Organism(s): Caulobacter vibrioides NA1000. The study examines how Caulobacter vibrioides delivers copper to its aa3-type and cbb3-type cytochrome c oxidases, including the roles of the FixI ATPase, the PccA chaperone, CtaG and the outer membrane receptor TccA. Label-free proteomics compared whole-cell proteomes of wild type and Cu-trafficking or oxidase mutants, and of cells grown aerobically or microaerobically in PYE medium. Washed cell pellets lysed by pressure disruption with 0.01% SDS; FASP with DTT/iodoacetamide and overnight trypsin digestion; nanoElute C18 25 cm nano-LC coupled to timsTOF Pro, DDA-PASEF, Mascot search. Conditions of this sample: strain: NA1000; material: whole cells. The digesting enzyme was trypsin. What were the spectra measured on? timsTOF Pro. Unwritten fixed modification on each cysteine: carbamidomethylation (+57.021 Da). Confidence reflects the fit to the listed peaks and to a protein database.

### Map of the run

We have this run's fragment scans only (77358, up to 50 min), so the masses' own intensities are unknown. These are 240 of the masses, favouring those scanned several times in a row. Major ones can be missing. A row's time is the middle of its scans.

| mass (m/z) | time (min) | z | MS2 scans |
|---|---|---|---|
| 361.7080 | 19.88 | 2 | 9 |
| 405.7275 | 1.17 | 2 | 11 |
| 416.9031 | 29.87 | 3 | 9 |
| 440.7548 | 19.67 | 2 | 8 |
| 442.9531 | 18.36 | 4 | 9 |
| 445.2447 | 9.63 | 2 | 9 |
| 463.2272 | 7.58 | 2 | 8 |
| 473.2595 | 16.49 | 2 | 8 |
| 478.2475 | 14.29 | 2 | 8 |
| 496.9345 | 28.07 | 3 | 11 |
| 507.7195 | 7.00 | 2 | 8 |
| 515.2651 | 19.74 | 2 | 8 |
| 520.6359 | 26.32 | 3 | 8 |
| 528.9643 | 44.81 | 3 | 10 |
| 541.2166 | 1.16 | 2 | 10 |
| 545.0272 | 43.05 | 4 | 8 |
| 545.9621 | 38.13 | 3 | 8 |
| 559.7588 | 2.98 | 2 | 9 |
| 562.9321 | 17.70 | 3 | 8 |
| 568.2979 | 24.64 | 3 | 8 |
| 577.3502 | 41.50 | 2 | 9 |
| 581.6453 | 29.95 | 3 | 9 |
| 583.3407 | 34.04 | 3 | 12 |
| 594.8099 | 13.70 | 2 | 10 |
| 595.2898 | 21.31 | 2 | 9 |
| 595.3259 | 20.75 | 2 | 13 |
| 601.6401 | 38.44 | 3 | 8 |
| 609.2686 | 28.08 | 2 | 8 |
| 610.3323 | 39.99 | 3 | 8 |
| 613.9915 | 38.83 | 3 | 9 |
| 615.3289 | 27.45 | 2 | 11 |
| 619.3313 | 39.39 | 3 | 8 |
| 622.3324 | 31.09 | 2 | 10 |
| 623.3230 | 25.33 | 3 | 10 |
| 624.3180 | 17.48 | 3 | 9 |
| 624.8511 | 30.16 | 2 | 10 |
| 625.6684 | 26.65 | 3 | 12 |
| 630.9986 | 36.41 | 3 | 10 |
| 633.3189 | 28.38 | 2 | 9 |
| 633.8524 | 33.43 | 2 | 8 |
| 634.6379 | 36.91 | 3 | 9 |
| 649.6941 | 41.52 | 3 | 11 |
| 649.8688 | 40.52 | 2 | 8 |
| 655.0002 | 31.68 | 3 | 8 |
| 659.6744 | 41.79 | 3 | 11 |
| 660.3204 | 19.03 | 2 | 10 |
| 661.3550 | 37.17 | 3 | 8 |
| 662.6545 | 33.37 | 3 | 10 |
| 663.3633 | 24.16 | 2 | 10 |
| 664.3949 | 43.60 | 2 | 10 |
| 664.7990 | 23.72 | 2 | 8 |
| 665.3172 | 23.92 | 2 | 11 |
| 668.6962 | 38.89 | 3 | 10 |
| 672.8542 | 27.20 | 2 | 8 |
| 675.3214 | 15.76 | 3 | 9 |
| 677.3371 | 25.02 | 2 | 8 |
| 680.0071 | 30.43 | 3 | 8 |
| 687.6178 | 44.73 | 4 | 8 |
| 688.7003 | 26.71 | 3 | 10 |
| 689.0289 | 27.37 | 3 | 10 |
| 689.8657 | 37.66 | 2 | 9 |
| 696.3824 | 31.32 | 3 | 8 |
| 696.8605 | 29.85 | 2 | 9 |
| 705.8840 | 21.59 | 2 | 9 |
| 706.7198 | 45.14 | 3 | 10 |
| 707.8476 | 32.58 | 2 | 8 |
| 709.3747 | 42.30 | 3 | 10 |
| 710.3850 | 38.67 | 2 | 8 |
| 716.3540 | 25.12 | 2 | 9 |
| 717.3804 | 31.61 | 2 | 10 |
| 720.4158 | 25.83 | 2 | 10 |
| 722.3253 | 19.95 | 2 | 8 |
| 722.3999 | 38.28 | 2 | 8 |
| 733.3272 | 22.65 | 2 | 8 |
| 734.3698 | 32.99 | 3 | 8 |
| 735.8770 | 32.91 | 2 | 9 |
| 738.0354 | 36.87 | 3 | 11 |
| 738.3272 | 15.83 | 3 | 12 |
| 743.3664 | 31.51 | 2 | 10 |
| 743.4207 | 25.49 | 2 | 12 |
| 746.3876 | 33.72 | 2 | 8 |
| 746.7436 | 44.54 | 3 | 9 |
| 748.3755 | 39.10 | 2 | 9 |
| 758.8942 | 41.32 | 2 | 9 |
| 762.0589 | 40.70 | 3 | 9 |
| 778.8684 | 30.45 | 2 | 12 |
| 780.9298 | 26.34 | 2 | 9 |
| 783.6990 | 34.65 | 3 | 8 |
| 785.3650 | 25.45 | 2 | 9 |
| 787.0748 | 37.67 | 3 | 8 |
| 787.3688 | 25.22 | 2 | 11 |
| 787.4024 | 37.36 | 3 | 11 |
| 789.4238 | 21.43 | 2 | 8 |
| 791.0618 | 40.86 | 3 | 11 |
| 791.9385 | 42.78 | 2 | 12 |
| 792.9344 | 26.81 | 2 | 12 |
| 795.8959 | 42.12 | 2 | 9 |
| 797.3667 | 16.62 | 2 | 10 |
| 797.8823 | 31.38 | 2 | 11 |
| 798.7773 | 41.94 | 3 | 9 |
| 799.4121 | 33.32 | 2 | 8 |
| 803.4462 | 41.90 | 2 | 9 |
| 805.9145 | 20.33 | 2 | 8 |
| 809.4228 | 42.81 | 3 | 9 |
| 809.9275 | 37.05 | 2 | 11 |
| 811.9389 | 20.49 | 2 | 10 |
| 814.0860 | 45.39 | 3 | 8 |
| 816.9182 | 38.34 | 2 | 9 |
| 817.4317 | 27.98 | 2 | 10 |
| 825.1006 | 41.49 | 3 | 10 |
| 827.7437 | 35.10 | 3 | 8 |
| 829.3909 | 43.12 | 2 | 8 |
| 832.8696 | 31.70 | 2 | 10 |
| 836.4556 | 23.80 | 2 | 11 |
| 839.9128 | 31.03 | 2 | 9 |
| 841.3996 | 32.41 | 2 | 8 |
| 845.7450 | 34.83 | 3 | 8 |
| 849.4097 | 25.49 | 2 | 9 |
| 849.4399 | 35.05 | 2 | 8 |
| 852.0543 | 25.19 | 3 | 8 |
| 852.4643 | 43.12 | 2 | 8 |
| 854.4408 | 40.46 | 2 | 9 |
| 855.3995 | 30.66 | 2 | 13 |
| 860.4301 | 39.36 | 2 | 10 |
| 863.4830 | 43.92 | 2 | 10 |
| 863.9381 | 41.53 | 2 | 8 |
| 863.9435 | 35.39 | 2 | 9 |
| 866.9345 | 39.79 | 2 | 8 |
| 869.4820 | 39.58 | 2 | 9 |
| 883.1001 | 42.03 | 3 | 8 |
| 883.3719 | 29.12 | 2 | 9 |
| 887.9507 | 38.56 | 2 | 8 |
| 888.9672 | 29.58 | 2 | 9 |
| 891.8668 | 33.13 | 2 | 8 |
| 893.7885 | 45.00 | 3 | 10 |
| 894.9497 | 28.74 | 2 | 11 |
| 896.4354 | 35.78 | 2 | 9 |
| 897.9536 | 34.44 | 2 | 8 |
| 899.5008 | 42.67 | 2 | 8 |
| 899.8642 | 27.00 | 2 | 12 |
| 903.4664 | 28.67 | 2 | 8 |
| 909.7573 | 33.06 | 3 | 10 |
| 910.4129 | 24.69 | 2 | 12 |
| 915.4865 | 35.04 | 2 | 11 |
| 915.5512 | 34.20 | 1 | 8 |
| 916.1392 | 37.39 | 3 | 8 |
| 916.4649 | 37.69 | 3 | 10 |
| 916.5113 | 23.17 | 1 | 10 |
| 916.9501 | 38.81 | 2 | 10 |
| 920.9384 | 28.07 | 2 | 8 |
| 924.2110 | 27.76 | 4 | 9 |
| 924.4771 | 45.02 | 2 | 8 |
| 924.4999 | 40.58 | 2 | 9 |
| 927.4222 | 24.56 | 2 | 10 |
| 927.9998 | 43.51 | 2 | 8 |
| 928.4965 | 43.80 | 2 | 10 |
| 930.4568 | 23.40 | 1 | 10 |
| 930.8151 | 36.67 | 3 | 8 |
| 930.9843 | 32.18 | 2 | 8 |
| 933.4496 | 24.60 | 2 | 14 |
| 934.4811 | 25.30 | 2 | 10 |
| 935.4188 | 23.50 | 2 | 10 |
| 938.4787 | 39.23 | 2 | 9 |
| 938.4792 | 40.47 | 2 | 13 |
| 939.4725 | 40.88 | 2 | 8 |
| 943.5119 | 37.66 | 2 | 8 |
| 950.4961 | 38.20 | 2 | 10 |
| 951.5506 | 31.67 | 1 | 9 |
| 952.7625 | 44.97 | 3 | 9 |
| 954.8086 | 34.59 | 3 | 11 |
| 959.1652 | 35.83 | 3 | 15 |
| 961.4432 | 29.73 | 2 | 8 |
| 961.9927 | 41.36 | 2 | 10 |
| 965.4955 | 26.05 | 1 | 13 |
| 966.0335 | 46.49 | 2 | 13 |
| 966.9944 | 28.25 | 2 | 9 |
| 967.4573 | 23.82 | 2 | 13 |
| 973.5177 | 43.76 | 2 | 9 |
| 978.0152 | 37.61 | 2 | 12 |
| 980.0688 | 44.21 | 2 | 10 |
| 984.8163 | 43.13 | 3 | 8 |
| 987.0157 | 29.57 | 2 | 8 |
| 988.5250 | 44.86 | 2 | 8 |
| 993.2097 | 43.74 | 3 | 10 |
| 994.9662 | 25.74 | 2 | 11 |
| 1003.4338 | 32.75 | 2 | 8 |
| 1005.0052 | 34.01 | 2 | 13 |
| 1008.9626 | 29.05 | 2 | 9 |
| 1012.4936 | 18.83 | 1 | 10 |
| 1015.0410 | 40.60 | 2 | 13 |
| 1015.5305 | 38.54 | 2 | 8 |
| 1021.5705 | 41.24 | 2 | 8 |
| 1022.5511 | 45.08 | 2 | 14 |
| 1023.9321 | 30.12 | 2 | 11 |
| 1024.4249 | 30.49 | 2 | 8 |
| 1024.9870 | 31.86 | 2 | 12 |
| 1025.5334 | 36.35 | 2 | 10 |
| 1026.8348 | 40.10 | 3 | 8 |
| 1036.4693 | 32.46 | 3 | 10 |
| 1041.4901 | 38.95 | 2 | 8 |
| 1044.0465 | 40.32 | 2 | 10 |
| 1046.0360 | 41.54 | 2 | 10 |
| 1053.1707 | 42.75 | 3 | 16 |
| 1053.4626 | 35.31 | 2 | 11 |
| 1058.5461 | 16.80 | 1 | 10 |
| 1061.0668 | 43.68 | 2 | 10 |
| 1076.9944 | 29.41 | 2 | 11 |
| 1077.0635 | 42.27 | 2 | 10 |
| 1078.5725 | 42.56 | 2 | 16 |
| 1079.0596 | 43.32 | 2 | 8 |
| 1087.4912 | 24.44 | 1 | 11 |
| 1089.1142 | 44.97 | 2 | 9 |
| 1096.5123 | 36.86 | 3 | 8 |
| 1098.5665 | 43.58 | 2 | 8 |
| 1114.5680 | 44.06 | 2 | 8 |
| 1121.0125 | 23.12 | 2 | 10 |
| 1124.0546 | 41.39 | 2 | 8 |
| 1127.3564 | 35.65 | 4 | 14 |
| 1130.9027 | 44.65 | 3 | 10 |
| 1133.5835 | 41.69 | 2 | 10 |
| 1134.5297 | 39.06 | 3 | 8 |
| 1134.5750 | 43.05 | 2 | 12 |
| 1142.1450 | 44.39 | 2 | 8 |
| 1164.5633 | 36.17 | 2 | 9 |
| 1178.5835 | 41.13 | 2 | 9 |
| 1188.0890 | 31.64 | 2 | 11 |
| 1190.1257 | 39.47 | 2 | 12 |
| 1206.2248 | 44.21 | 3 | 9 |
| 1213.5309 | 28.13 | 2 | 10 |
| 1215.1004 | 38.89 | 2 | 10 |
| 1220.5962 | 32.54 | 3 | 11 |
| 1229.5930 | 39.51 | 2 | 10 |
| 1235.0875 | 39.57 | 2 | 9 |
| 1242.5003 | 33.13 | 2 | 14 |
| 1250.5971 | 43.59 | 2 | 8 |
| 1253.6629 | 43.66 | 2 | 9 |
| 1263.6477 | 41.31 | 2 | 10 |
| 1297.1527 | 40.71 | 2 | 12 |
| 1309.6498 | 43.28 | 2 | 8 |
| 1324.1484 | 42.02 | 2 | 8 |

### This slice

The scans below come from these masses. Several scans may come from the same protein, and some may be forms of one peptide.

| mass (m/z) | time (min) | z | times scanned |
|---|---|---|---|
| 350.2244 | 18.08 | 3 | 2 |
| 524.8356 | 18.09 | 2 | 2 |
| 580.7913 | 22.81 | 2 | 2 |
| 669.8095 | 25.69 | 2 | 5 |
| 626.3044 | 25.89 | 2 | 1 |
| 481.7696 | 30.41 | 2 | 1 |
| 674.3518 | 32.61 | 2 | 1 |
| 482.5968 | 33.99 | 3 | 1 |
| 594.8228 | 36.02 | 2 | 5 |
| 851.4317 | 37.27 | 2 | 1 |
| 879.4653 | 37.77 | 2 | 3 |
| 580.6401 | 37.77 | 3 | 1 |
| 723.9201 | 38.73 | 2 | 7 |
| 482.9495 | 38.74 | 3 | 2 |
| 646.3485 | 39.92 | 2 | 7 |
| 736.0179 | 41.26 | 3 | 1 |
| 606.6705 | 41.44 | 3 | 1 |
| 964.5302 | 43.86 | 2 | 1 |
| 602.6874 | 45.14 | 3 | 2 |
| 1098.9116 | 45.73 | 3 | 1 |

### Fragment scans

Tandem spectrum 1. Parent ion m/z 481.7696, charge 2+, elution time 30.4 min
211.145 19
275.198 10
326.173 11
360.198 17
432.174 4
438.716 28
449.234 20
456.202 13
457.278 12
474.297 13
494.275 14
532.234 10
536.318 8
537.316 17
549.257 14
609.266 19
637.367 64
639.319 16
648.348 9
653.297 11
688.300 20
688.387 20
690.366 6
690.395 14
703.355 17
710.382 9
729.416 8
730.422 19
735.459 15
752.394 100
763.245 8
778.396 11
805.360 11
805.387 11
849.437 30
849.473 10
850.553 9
Fragment assignments:
474.297 → y4
637.367 → y5 +Y
752.394 → y6 +D
849.437 → y7 +P
211.145 → b2 +LP
326.173 → b3 +D
457.278 → y4-NH3
Possible identities:
1) LPDYVTVR | 99%

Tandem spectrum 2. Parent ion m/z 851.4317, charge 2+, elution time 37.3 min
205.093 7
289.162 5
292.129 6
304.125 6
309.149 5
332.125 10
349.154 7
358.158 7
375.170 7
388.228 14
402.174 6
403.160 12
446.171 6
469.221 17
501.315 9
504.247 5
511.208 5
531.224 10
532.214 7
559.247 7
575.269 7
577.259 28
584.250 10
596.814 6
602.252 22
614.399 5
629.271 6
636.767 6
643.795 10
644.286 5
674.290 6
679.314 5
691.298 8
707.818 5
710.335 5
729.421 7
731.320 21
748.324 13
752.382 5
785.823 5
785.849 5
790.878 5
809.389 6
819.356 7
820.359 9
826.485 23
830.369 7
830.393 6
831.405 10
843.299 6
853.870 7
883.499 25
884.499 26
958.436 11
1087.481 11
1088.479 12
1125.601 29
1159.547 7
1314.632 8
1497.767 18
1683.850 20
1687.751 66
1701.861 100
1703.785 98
Fragment assignments:
289.162 → y2 +NR
388.228 → y3 +V
501.315 → y4 +L
614.399 → y5 +L
729.421 → y6 +D
826.485 → y7 +P
883.499 → y8 +G
1125.601 → y10 +NQ
1497.767 → y14
205.093 → b2 +GF
292.129 → b3 +S
349.154 → b4 +G
577.259 → b6 +DI
691.298 → b7 +N
819.356 → b8 +Q
1088.479 → b11 +GPD
1314.632 → b13 +LL
446.171 → b5-H2O
559.247 → b6-H2O
674.290 → b7-NH3
1701.861 → parent
884.499 → y8 iso1
Possible identities:
1) GFSGDINQGPDLLVNR | 99%

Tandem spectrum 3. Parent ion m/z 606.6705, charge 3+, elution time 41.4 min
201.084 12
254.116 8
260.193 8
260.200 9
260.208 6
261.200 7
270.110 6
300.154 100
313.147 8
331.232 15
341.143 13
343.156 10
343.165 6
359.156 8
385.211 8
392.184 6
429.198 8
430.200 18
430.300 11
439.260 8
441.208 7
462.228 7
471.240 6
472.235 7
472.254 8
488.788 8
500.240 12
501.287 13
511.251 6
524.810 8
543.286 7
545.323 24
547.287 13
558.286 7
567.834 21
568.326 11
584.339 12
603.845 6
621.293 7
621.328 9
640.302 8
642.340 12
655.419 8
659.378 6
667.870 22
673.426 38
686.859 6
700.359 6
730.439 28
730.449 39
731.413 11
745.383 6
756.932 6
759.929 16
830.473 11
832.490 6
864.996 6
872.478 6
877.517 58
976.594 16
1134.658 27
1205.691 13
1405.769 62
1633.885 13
Fragment assignments:
260.200 → y2 +LK
331.232 → y3 +A
430.300 → y4 +V
545.323 → y5 +D
673.426 → y6 +K
730.449 → y7 +G
877.517 → y8 +F
439.260 → y8 2+
976.594 → y9 +V
488.788 → y9 2+
1134.658 → y11 +SA
567.834 → y11 2+
1205.691 → y12 +A
667.870 → y13 2+ +E
1405.769 → y14 +A
759.929 → y15 2+ +I
1633.885 → y16 +D
300.154 → b3 +ALD
655.419 → y6-H2O
864.996 → y17-H2O 2+
359.156 → int. AEAS
385.211 → int. IAEA
429.198 → int. DIAE
Possible identities:
1) ALDIAEASAVFGKDVALK | 99%

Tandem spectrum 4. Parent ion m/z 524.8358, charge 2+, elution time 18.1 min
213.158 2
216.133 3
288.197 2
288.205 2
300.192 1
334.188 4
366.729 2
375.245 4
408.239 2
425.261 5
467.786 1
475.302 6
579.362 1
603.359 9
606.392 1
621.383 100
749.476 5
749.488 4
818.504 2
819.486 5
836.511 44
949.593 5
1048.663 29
Fragment assignments:
288.205 → y2 +LR
425.261 → y3 +H
621.383 → y5 +PV
749.476 → y6 +K
375.245 → y6 2+
836.511 → y7 +S
949.593 → y8 +L
475.302 → y8 2+
213.158 → b2 +VL
300.192 → b3 +S
408.239 → y3-NH3
366.729 → y6-NH3 2+
818.504 → y7-H2O
819.486 → y7-NH3
606.392 → b6-H2O
1048.663 → parent
216.133 → int. SK
334.188 → int. PVH
Possible identities:
1) VLSKPVHLR | 99%

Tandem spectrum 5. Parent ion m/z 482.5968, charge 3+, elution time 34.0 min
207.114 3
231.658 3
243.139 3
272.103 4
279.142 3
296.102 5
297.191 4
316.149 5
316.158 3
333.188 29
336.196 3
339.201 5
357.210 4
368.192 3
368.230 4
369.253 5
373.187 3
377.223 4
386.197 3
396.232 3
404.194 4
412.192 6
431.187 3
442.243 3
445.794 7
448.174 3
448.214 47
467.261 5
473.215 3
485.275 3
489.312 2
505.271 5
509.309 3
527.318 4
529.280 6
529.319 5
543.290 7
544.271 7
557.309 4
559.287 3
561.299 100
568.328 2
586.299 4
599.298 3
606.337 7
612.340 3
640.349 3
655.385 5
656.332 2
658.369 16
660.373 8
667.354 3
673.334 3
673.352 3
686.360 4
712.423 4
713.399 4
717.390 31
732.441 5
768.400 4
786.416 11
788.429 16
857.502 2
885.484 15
Fragment assignments:
333.188 → y3 +SAR
448.214 → y4 +D
561.299 → y5 +L
660.373 → y6 +V
717.390 → y7 +G
788.429 → y8 +A
357.210 → b3 +EKV
527.318 → b5 +IG
658.369 → b6 +M
786.416 → b8 +AG
885.484 → b9 +V
557.309 → b11 2+ +LD
316.158 → y3-NH3
431.187 → y4-NH3
543.290 → y5-H2O
544.271 → y5-NH3
386.197 → y8-NH3 2+
586.299 → y12-NH3 2+
339.201 → b3-H2O
509.309 → b5-H2O
640.349 → b6-H2O
768.400 → b8-H2O
316.149 → int. LDS
Possible identities:
1) EKVIGMAGVLDSAR | 99%

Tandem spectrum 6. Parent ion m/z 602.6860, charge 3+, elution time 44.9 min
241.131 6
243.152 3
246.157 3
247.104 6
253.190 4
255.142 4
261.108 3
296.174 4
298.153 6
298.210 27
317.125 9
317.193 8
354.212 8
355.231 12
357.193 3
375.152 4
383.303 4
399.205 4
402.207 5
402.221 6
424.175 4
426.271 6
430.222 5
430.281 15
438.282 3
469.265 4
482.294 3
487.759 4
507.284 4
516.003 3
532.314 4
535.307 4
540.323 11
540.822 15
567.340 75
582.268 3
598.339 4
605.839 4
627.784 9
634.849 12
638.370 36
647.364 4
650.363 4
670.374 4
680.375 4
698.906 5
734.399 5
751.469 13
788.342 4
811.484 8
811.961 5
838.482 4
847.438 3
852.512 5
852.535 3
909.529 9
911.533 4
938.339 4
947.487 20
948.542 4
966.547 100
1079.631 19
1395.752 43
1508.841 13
Fragment assignments:
246.157 → y2 +AR
317.193 → y3 +A
430.281 → y4 +I
567.340 → y5 +H
638.370 → y6 +A
751.469 → y7 +L
852.512 → y8 +T
909.529 → y9 +G
966.547 → y10 +G
1079.631 → y11 +I
540.323 → y11 2+
605.839 → y12 2+ +M
1395.752 → y15 +GAG
1508.841 → y16 +I
298.210 → b3 +IAL
948.542 → y10-H2O
838.482 → y18-NH3 2+
Possible identities:
1) IALIGAGMIGGTLAHIAAR | 99%

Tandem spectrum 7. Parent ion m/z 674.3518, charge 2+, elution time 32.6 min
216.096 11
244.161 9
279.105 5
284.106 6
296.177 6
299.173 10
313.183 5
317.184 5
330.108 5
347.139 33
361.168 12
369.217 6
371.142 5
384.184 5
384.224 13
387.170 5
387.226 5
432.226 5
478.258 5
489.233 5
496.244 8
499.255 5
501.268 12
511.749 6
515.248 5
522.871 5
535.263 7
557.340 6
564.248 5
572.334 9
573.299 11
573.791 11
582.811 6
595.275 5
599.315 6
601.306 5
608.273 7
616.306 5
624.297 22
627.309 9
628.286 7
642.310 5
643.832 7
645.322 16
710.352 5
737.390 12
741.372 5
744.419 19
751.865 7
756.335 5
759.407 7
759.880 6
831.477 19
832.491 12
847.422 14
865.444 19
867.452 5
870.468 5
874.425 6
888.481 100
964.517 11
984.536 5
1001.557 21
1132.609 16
Fragment assignments:
744.419 → y7
888.481 → y9 +GS
1001.557 → y10 +I
1132.609 → y11 +M
216.096 → b2 +TN
347.139 → b3 +M
870.468 → y9-H2O
984.536 → y10-NH3
330.108 → b3-NH3
Possible identities:
1) TNMIGSSLSNVPK | 90%

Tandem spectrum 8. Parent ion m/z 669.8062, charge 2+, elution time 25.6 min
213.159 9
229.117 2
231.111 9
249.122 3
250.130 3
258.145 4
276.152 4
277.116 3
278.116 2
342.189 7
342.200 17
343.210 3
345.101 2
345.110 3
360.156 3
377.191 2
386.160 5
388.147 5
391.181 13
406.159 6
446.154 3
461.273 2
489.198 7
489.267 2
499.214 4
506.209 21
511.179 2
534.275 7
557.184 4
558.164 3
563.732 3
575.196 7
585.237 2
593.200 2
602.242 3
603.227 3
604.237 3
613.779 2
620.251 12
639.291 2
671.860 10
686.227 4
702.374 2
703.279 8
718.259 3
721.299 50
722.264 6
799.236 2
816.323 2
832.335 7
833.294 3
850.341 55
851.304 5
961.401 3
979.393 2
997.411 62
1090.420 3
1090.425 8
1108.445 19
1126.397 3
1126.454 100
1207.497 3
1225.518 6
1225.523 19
Fragment assignments:
276.152 → y2 +EK
391.181 → y3 +D
506.209 → y4 +D
620.251 → y5 +N
721.299 → y6 +T
850.341 → y7 +E
997.411 → y8 +F
499.214 → y8 2+
1126.454 → y9 +E
563.732 → y9 2+
1225.523 → y10 +V
213.159 → b2 +IV
342.200 → b3 +E
489.267 → b4 +F
258.145 → y2-H2O
602.242 → y5-H2O
603.227 → y5-NH3
703.279 → y6-H2O
832.335 → y7-H2O
979.393 → y8-H2O
1108.445 → y9-H2O
1207.497 → y10-H2O
461.273 → a4
229.117 → int. VE
249.122 → int. EF-CO
277.116 → int. EF
345.101 → int. NDD
388.147 → int. EFE-H2O
406.159 → int. EFE
446.154 → int. TNDD
Possible identities:
1) IVEFETNDDEK | 99%

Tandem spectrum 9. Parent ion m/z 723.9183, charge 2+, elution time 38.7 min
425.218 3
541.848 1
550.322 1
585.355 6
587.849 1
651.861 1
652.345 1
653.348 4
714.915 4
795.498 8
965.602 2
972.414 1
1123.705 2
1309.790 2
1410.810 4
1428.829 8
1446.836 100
Fragment assignments:
585.355 → y5
795.498 → y7 +PL
965.602 → y9 +GL
1309.790 → y13
425.218 → b4
652.345 → b7 +GGL
714.915 → parent-H2O 2+
1446.836 → parent
Possible identities:
1) HSTVGGLPLPELVK | 90%

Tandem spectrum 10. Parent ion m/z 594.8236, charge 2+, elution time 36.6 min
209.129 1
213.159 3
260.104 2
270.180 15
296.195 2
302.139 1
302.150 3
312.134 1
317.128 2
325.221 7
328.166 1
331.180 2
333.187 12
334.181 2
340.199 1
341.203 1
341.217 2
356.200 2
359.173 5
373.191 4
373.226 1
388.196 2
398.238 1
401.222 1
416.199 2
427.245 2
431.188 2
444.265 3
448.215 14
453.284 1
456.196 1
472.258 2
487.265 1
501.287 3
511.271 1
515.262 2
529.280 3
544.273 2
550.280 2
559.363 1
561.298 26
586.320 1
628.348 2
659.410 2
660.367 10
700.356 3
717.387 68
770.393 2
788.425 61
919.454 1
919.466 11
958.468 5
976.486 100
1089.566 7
Against scan 5, the neutral mass is about 257.14 Da lighter. Recurring here: that scan's y3, y4, y5, y6, y7 and y8. Shifted by that mass: scan 5's b5 to 270.180 (b3 here), b6 to 401.222 (b4 here), b8 to 529.280 (b6 here), b9 to 628.348 (b7 here).
Fragment assignments:
333.187 → y3 +SAR
448.215 → y4 +D
561.298 → y5 +L
660.367 → y6 +V
717.387 → y7 +G
788.425 → y8 +A
919.466 → y9 +M
976.486 → y10 +G
1089.566 → y11 +I
213.159 → b2 +VI
270.180 → b3 +G
401.222 → b4 +M
472.258 → b5 +A
529.280 → b6 +G
628.348 → b7 +V
431.188 → y4-NH3
544.273 → y5-NH3
700.356 → y7-NH3
958.468 → y10-H2O
511.271 → b6-H2O
373.226 → a4
444.265 → a5
501.287 → a6
260.104 → int. GMA
317.128 → int. GMAG
341.217 → int. AGVL
359.173 → int. MAGV
373.191 → int. IGMA
Possible identities:
1) VIGMAGVLDSAR | 99%

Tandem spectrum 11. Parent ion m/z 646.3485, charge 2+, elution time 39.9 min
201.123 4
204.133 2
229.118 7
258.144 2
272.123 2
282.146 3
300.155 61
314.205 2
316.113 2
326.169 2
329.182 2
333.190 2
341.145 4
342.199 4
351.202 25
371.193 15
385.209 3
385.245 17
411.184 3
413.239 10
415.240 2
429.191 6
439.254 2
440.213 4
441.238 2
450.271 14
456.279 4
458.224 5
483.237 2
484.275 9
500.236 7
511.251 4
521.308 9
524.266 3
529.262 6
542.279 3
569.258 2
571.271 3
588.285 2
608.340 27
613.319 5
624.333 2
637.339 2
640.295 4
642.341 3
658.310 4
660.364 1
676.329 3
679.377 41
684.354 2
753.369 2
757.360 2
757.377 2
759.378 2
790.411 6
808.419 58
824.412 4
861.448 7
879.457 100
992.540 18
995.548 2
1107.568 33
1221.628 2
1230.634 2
Compared with scan 3, this peptide measures about 526.31 Da lighter. Shared peaks include scan 3's b3. Shifted by that mass: that scan's y8 to 351.202 (y3 here), y11 to 608.340 (y6 here), y12 to 679.377 (y7 here), y14 to 879.457 (y9 here), y16 to 1107.568 (y11 here).
Fragment assignments:
204.133 → y2 +GK
351.202 → y3 +F
450.271 → y4 +V
521.308 → y5 +A
608.340 → y6 +S
679.377 → y7 +A
808.419 → y8 +E
879.457 → y9 +A
992.540 → y10 +I
1107.568 → y11 +D
300.155 → b3 +ALD
413.239 → b4 +I
484.275 → b5 +A
613.319 → b6 +E
684.354 → b7 +A
333.190 → y3-H2O
790.411 → y8-H2O
861.448 → y9-H2O
282.146 → b3-H2O
824.412 → b9-H2O
385.245 → a4
456.279 → a5
637.339 → parent-H2O 2+
201.123 → int. LD-CO
229.118 → int. LD
258.144 → int. SAV
272.123 → int. AEA
329.182 → int. ASAV
385.209 → int. IAEA
Possible identities:
1) ALDIAEASAVFGK | 99%

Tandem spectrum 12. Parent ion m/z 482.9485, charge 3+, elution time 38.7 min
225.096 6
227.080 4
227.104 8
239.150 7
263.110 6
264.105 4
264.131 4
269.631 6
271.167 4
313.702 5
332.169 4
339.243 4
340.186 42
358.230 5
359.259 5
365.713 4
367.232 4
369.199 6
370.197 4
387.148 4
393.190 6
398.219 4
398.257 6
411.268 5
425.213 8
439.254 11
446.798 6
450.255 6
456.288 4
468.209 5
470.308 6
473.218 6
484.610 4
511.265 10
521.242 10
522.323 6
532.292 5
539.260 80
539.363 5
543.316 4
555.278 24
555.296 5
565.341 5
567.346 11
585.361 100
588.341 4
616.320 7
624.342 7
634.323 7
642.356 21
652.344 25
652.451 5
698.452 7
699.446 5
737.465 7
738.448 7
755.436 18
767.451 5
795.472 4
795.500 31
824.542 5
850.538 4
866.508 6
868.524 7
The same neutral mass as scan 9, at another charge and at about the same time. The peaks in common include scan 9's b4, b7, y5 and y7.
Fragment assignments:
359.259 → y3 +LVK
585.361 → y5 +PE
698.452 → y6 +L
795.500 → y7 +P
398.257 → y7 2+
225.096 → b2 +HS
425.213 → b4 +TV
539.260 → b6 +GG
652.344 → b7 +L
567.346 → y5-H2O
521.242 → b6-H2O
634.323 → b7-H2O
511.265 → a6
227.104 → int. PE
340.186 → int. LPE
439.254 → int. PELV
Possible identities:
1) HSTVGGLPLPELVK | 99%

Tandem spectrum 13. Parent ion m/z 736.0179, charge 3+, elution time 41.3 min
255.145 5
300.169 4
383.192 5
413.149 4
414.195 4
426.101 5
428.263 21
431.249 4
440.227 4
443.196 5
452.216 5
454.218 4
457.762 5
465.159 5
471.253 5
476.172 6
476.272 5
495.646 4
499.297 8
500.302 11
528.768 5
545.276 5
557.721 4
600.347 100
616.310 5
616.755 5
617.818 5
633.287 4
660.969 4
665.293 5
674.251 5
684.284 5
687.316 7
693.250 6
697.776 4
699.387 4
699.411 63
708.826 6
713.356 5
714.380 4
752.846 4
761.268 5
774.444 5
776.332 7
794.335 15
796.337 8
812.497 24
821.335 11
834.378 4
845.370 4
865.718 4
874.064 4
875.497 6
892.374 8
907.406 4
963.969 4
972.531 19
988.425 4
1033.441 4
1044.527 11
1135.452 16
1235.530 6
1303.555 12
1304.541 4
Fragment assignments:
428.263 → y4
499.297 → y5 +A
600.347 → y6 +T
699.411 → y7 +V
812.497 → y8 +I
972.531 → y9 +C
821.335 → b8
892.374 → b9 +A
1135.452 → b12 +GAD
255.145 → y2-NH3
465.159 → int. AN[Deamidated]DY
Possible identities:
1) GAN[Deamidated]DYADIAGADVCIVTAGVPR | 80%
2) something else | 20%

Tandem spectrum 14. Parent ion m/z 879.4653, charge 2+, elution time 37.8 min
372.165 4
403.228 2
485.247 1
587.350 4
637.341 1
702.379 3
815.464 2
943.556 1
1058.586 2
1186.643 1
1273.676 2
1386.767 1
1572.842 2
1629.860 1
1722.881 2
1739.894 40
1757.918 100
Fragment assignments:
403.228 → y3 +VER
587.350 → y5 +AI
702.379 → y6 +D
815.464 → y7 +L
943.556 → y8 +K
1058.586 → y9 +D
1186.643 → y10 +Q
1273.676 → y11 +S
637.341 → y11 2+
1386.767 → y12 +L
1572.842 → y13 +W
1629.860 → y14 +G
372.165 → b3 +QGW
485.247 → b4 +L
1757.918 → parent
Possible identities:
1) QGWLSQDKLDAIVER | 99%

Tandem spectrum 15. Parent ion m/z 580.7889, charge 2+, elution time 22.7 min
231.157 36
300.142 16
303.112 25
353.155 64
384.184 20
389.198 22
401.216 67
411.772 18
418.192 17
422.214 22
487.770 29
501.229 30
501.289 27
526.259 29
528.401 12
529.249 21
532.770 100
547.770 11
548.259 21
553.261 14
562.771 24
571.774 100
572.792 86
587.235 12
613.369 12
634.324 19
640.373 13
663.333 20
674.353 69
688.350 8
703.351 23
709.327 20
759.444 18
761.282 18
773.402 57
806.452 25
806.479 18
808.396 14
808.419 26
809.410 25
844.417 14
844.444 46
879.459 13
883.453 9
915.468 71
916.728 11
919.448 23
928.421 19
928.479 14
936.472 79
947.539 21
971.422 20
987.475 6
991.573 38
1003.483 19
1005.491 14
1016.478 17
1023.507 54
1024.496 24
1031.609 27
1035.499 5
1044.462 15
Fragment assignments:
808.419 → y6
879.459 → y7 +A
936.472 → y8 +G
1023.507 → y9 +S
353.155 → b4
529.249 → y4-NH3
919.448 → y8-NH3
1005.491 → y9-H2O
571.774 → parent-H2O 2+
Possible identities:
1) HSGAVYANWR | 90%

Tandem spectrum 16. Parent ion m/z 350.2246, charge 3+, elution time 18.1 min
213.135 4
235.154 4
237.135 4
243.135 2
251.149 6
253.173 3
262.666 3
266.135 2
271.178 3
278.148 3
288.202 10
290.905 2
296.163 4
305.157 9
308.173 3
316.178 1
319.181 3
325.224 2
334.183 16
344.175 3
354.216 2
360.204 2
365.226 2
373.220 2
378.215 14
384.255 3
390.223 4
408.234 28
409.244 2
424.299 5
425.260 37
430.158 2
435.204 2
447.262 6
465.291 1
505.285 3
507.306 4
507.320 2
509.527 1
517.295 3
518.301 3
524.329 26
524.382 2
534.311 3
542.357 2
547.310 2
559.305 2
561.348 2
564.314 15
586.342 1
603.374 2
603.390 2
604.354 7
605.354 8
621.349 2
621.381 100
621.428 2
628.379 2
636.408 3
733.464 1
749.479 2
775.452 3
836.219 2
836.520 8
The same neutral mass as scan 4, in a different charge state and at about the same time. Recurring here: scan 4's y2, y3, y5, y6 and y7.
Fragment assignments:
288.202 → y2 +LR
425.260 → y3 +H
213.135 → y3 2+
524.329 → y4 +V
262.666 → y4 2+
621.381 → y5 +P
749.479 → y6 +K
836.520 → y7 +S
271.178 → y2-NH3
408.234 → y3-NH3
507.306 → y4-NH3
604.354 → y5-NH3
507.320 → b5-H2O
237.135 → int. VH
251.149 → int. HL
325.224 → int. KPV
Possible identities:
1) VLSKPVHLR | 99%

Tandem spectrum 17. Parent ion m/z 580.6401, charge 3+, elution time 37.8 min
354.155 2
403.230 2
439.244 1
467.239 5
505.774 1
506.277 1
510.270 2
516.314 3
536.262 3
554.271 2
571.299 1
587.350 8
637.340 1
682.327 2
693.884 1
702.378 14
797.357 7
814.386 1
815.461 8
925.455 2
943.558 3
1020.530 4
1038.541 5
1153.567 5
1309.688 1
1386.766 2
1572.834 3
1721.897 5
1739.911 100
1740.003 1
Fragment assignments: no assignments
Possible identities: unknown

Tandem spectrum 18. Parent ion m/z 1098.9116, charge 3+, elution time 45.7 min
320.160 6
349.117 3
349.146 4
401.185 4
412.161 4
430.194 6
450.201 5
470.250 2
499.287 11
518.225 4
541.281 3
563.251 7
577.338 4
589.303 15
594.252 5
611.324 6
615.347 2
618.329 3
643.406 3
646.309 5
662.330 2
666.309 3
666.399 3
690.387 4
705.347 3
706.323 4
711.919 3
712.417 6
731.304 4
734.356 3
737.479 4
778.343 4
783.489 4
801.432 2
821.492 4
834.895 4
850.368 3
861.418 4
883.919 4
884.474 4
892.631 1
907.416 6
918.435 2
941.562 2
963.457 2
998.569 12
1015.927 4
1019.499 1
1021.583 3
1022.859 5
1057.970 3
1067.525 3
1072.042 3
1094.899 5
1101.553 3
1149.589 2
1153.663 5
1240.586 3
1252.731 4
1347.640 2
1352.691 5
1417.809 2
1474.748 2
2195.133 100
Fragment assignments:
589.303 → y7
801.432 → y9 +VI
499.287 → y11 2+ +PV
1153.663 → y13 +GV
577.338 → y13 2+
1252.731 → y14 +V
470.250 → b4
541.281 → b5 +A
Possible identities:
1) VLPCATYLTGQYGLNDLYVGVPVVIGAGGAEK | 60%
2) something else | 40%

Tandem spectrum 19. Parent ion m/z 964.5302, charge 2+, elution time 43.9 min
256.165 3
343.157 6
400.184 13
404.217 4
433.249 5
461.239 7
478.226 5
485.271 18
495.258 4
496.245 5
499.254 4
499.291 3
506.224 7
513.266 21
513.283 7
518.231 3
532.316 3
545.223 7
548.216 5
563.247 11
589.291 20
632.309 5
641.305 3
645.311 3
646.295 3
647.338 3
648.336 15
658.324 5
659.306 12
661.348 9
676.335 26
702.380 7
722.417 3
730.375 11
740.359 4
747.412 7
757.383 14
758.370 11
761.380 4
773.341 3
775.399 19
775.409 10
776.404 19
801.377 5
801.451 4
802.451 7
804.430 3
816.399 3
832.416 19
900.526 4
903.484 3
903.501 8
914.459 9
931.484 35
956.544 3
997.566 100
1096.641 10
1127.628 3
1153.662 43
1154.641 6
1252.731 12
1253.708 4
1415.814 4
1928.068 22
Fragment assignments:
404.217 → y4
461.239 → y5 +G
589.291 → y7 +GA
702.380 → y8 +I
801.451 → y9 +V
900.526 → y10 +V
997.566 → y11 +P
499.291 → y11 2+
1096.641 → y12 +V
1153.662 → y13 +G
1252.731 → y14 +V
1415.814 → y15 +Y
400.184 → b4
513.266 → b5 +L
676.335 → b6 +Y
775.399 → b7 +V
832.416 → b8 +G
931.484 → b9 +V
1127.628 → b11 +PV
495.258 → b5-H2O
496.245 → b5-NH3
658.324 → b6-H2O
659.306 → b6-NH3
757.383 → b7-H2O
758.370 → b7-NH3
914.459 → b9-NH3
485.271 → a5
648.336 → a6
747.412 → a7
804.430 → a8
903.501 → a9
1928.068 → parent
256.165 → int. VGV
433.249 → int. LYVG
506.224 → int. NDLY
776.404 → b7 iso1
Possible identities:
1) GLNDLYVGVPVVIGAGGAEK | 99%

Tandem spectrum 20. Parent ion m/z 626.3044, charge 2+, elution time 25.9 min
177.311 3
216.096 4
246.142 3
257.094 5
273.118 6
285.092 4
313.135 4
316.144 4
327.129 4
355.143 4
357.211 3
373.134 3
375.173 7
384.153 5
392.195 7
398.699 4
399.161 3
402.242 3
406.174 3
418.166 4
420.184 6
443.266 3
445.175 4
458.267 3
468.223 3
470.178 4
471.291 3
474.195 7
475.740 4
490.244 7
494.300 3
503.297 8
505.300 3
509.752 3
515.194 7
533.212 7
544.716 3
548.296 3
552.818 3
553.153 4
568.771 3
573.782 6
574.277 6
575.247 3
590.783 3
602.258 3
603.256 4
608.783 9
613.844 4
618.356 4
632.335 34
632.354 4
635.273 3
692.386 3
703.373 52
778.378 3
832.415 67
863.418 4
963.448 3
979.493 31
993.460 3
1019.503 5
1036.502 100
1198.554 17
Fragment assignments:
402.242 → y3 +NLR
503.297 → y4 +T
632.335 → y5 +E
703.373 → y6 +A
832.415 → y7 +E
979.493 → y8 +F
490.244 → y8 2+
1036.502 → y9 +G
216.096 → b2 +SQ
273.118 → b3 +G
420.184 → b4 +F
509.752 → y9-H2O 2+
573.782 → y10-H2O 2+
574.277 → y10-NH3 2+
602.258 → b6-H2O
Possible identities:
1) SQGFEAETNLR | 99%

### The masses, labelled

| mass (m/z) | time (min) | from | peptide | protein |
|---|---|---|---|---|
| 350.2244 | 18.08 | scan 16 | VLSKPVHLR | cpdR |
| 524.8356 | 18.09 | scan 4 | VLSKPVHLR | cpdR |
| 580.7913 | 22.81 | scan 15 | HSGAVYANWR | TonB-dependent receptor (A0A0H3C7T0) |
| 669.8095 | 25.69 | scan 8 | IVEFETNDDEK | mdh |
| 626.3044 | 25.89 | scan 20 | SQGFEAETNLR | TonB-dependent receptor (A0A0H3C7T0) |
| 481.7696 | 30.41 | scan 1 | LPDYVTVR | TonB-dependent receptor (A0A0H3C7T0) |
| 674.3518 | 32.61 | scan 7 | TNMIGSSLSNVPK | TonB-dependent receptor (A0A0H3C7T0) |
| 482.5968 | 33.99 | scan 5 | EKVIGMAGVLDSAR | mdh |
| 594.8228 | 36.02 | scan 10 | VIGMAGVLDSAR | mdh |
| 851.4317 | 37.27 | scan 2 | GFSGDINQGPDLLVNR | TonB-dependent receptor (A0A0H3C7T0) |
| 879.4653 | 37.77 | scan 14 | QGWLSQDKLDAIVER | mdh |
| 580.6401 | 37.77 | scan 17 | not assigned | - |
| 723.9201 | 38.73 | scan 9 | HSTVGGLPLPELVK | mdh |
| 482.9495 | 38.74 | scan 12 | HSTVGGLPLPELVK | mdh |
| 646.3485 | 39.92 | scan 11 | ALDIAEASAVFGK | mdh |
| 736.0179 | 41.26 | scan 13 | GAN[Deamidated]DYADIAGADVCIVTAGVPR (uncertain) | mdh, if the peptide is right |
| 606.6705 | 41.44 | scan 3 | ALDIAEASAVFGKDVALK | mdh |
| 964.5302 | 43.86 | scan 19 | GLNDLYVGVPVVIGAGGAEK | mdh |
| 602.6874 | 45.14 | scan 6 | IALIGAGMIGGTLAHIAAR | mdh |
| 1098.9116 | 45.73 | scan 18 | VLPCATYLTGQYGLNDLYVGVPVVIGAGGAEK (uncertain) | mdh, if the peptide is right |

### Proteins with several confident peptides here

- Scans 1, 2, 7, 15 and 20: 5 peptides of TonB-dependent receptor (CCNA_01585, A0A0H3C7T0). These scans cover residues 104-119, 547-557, 581-603 and 635-642 of its 693 residues.
- Scans 3, 5, 6, 8, 9, 10, 11, 12, 14 and 19: 9 peptides of Malate dehydrogenase (mdh, B8GVT2). These scans cover residues 6-24, 44-61, 139-152, 186-214 and 265-295 of its 320 residues. Scans 13 and 18 may belong here too.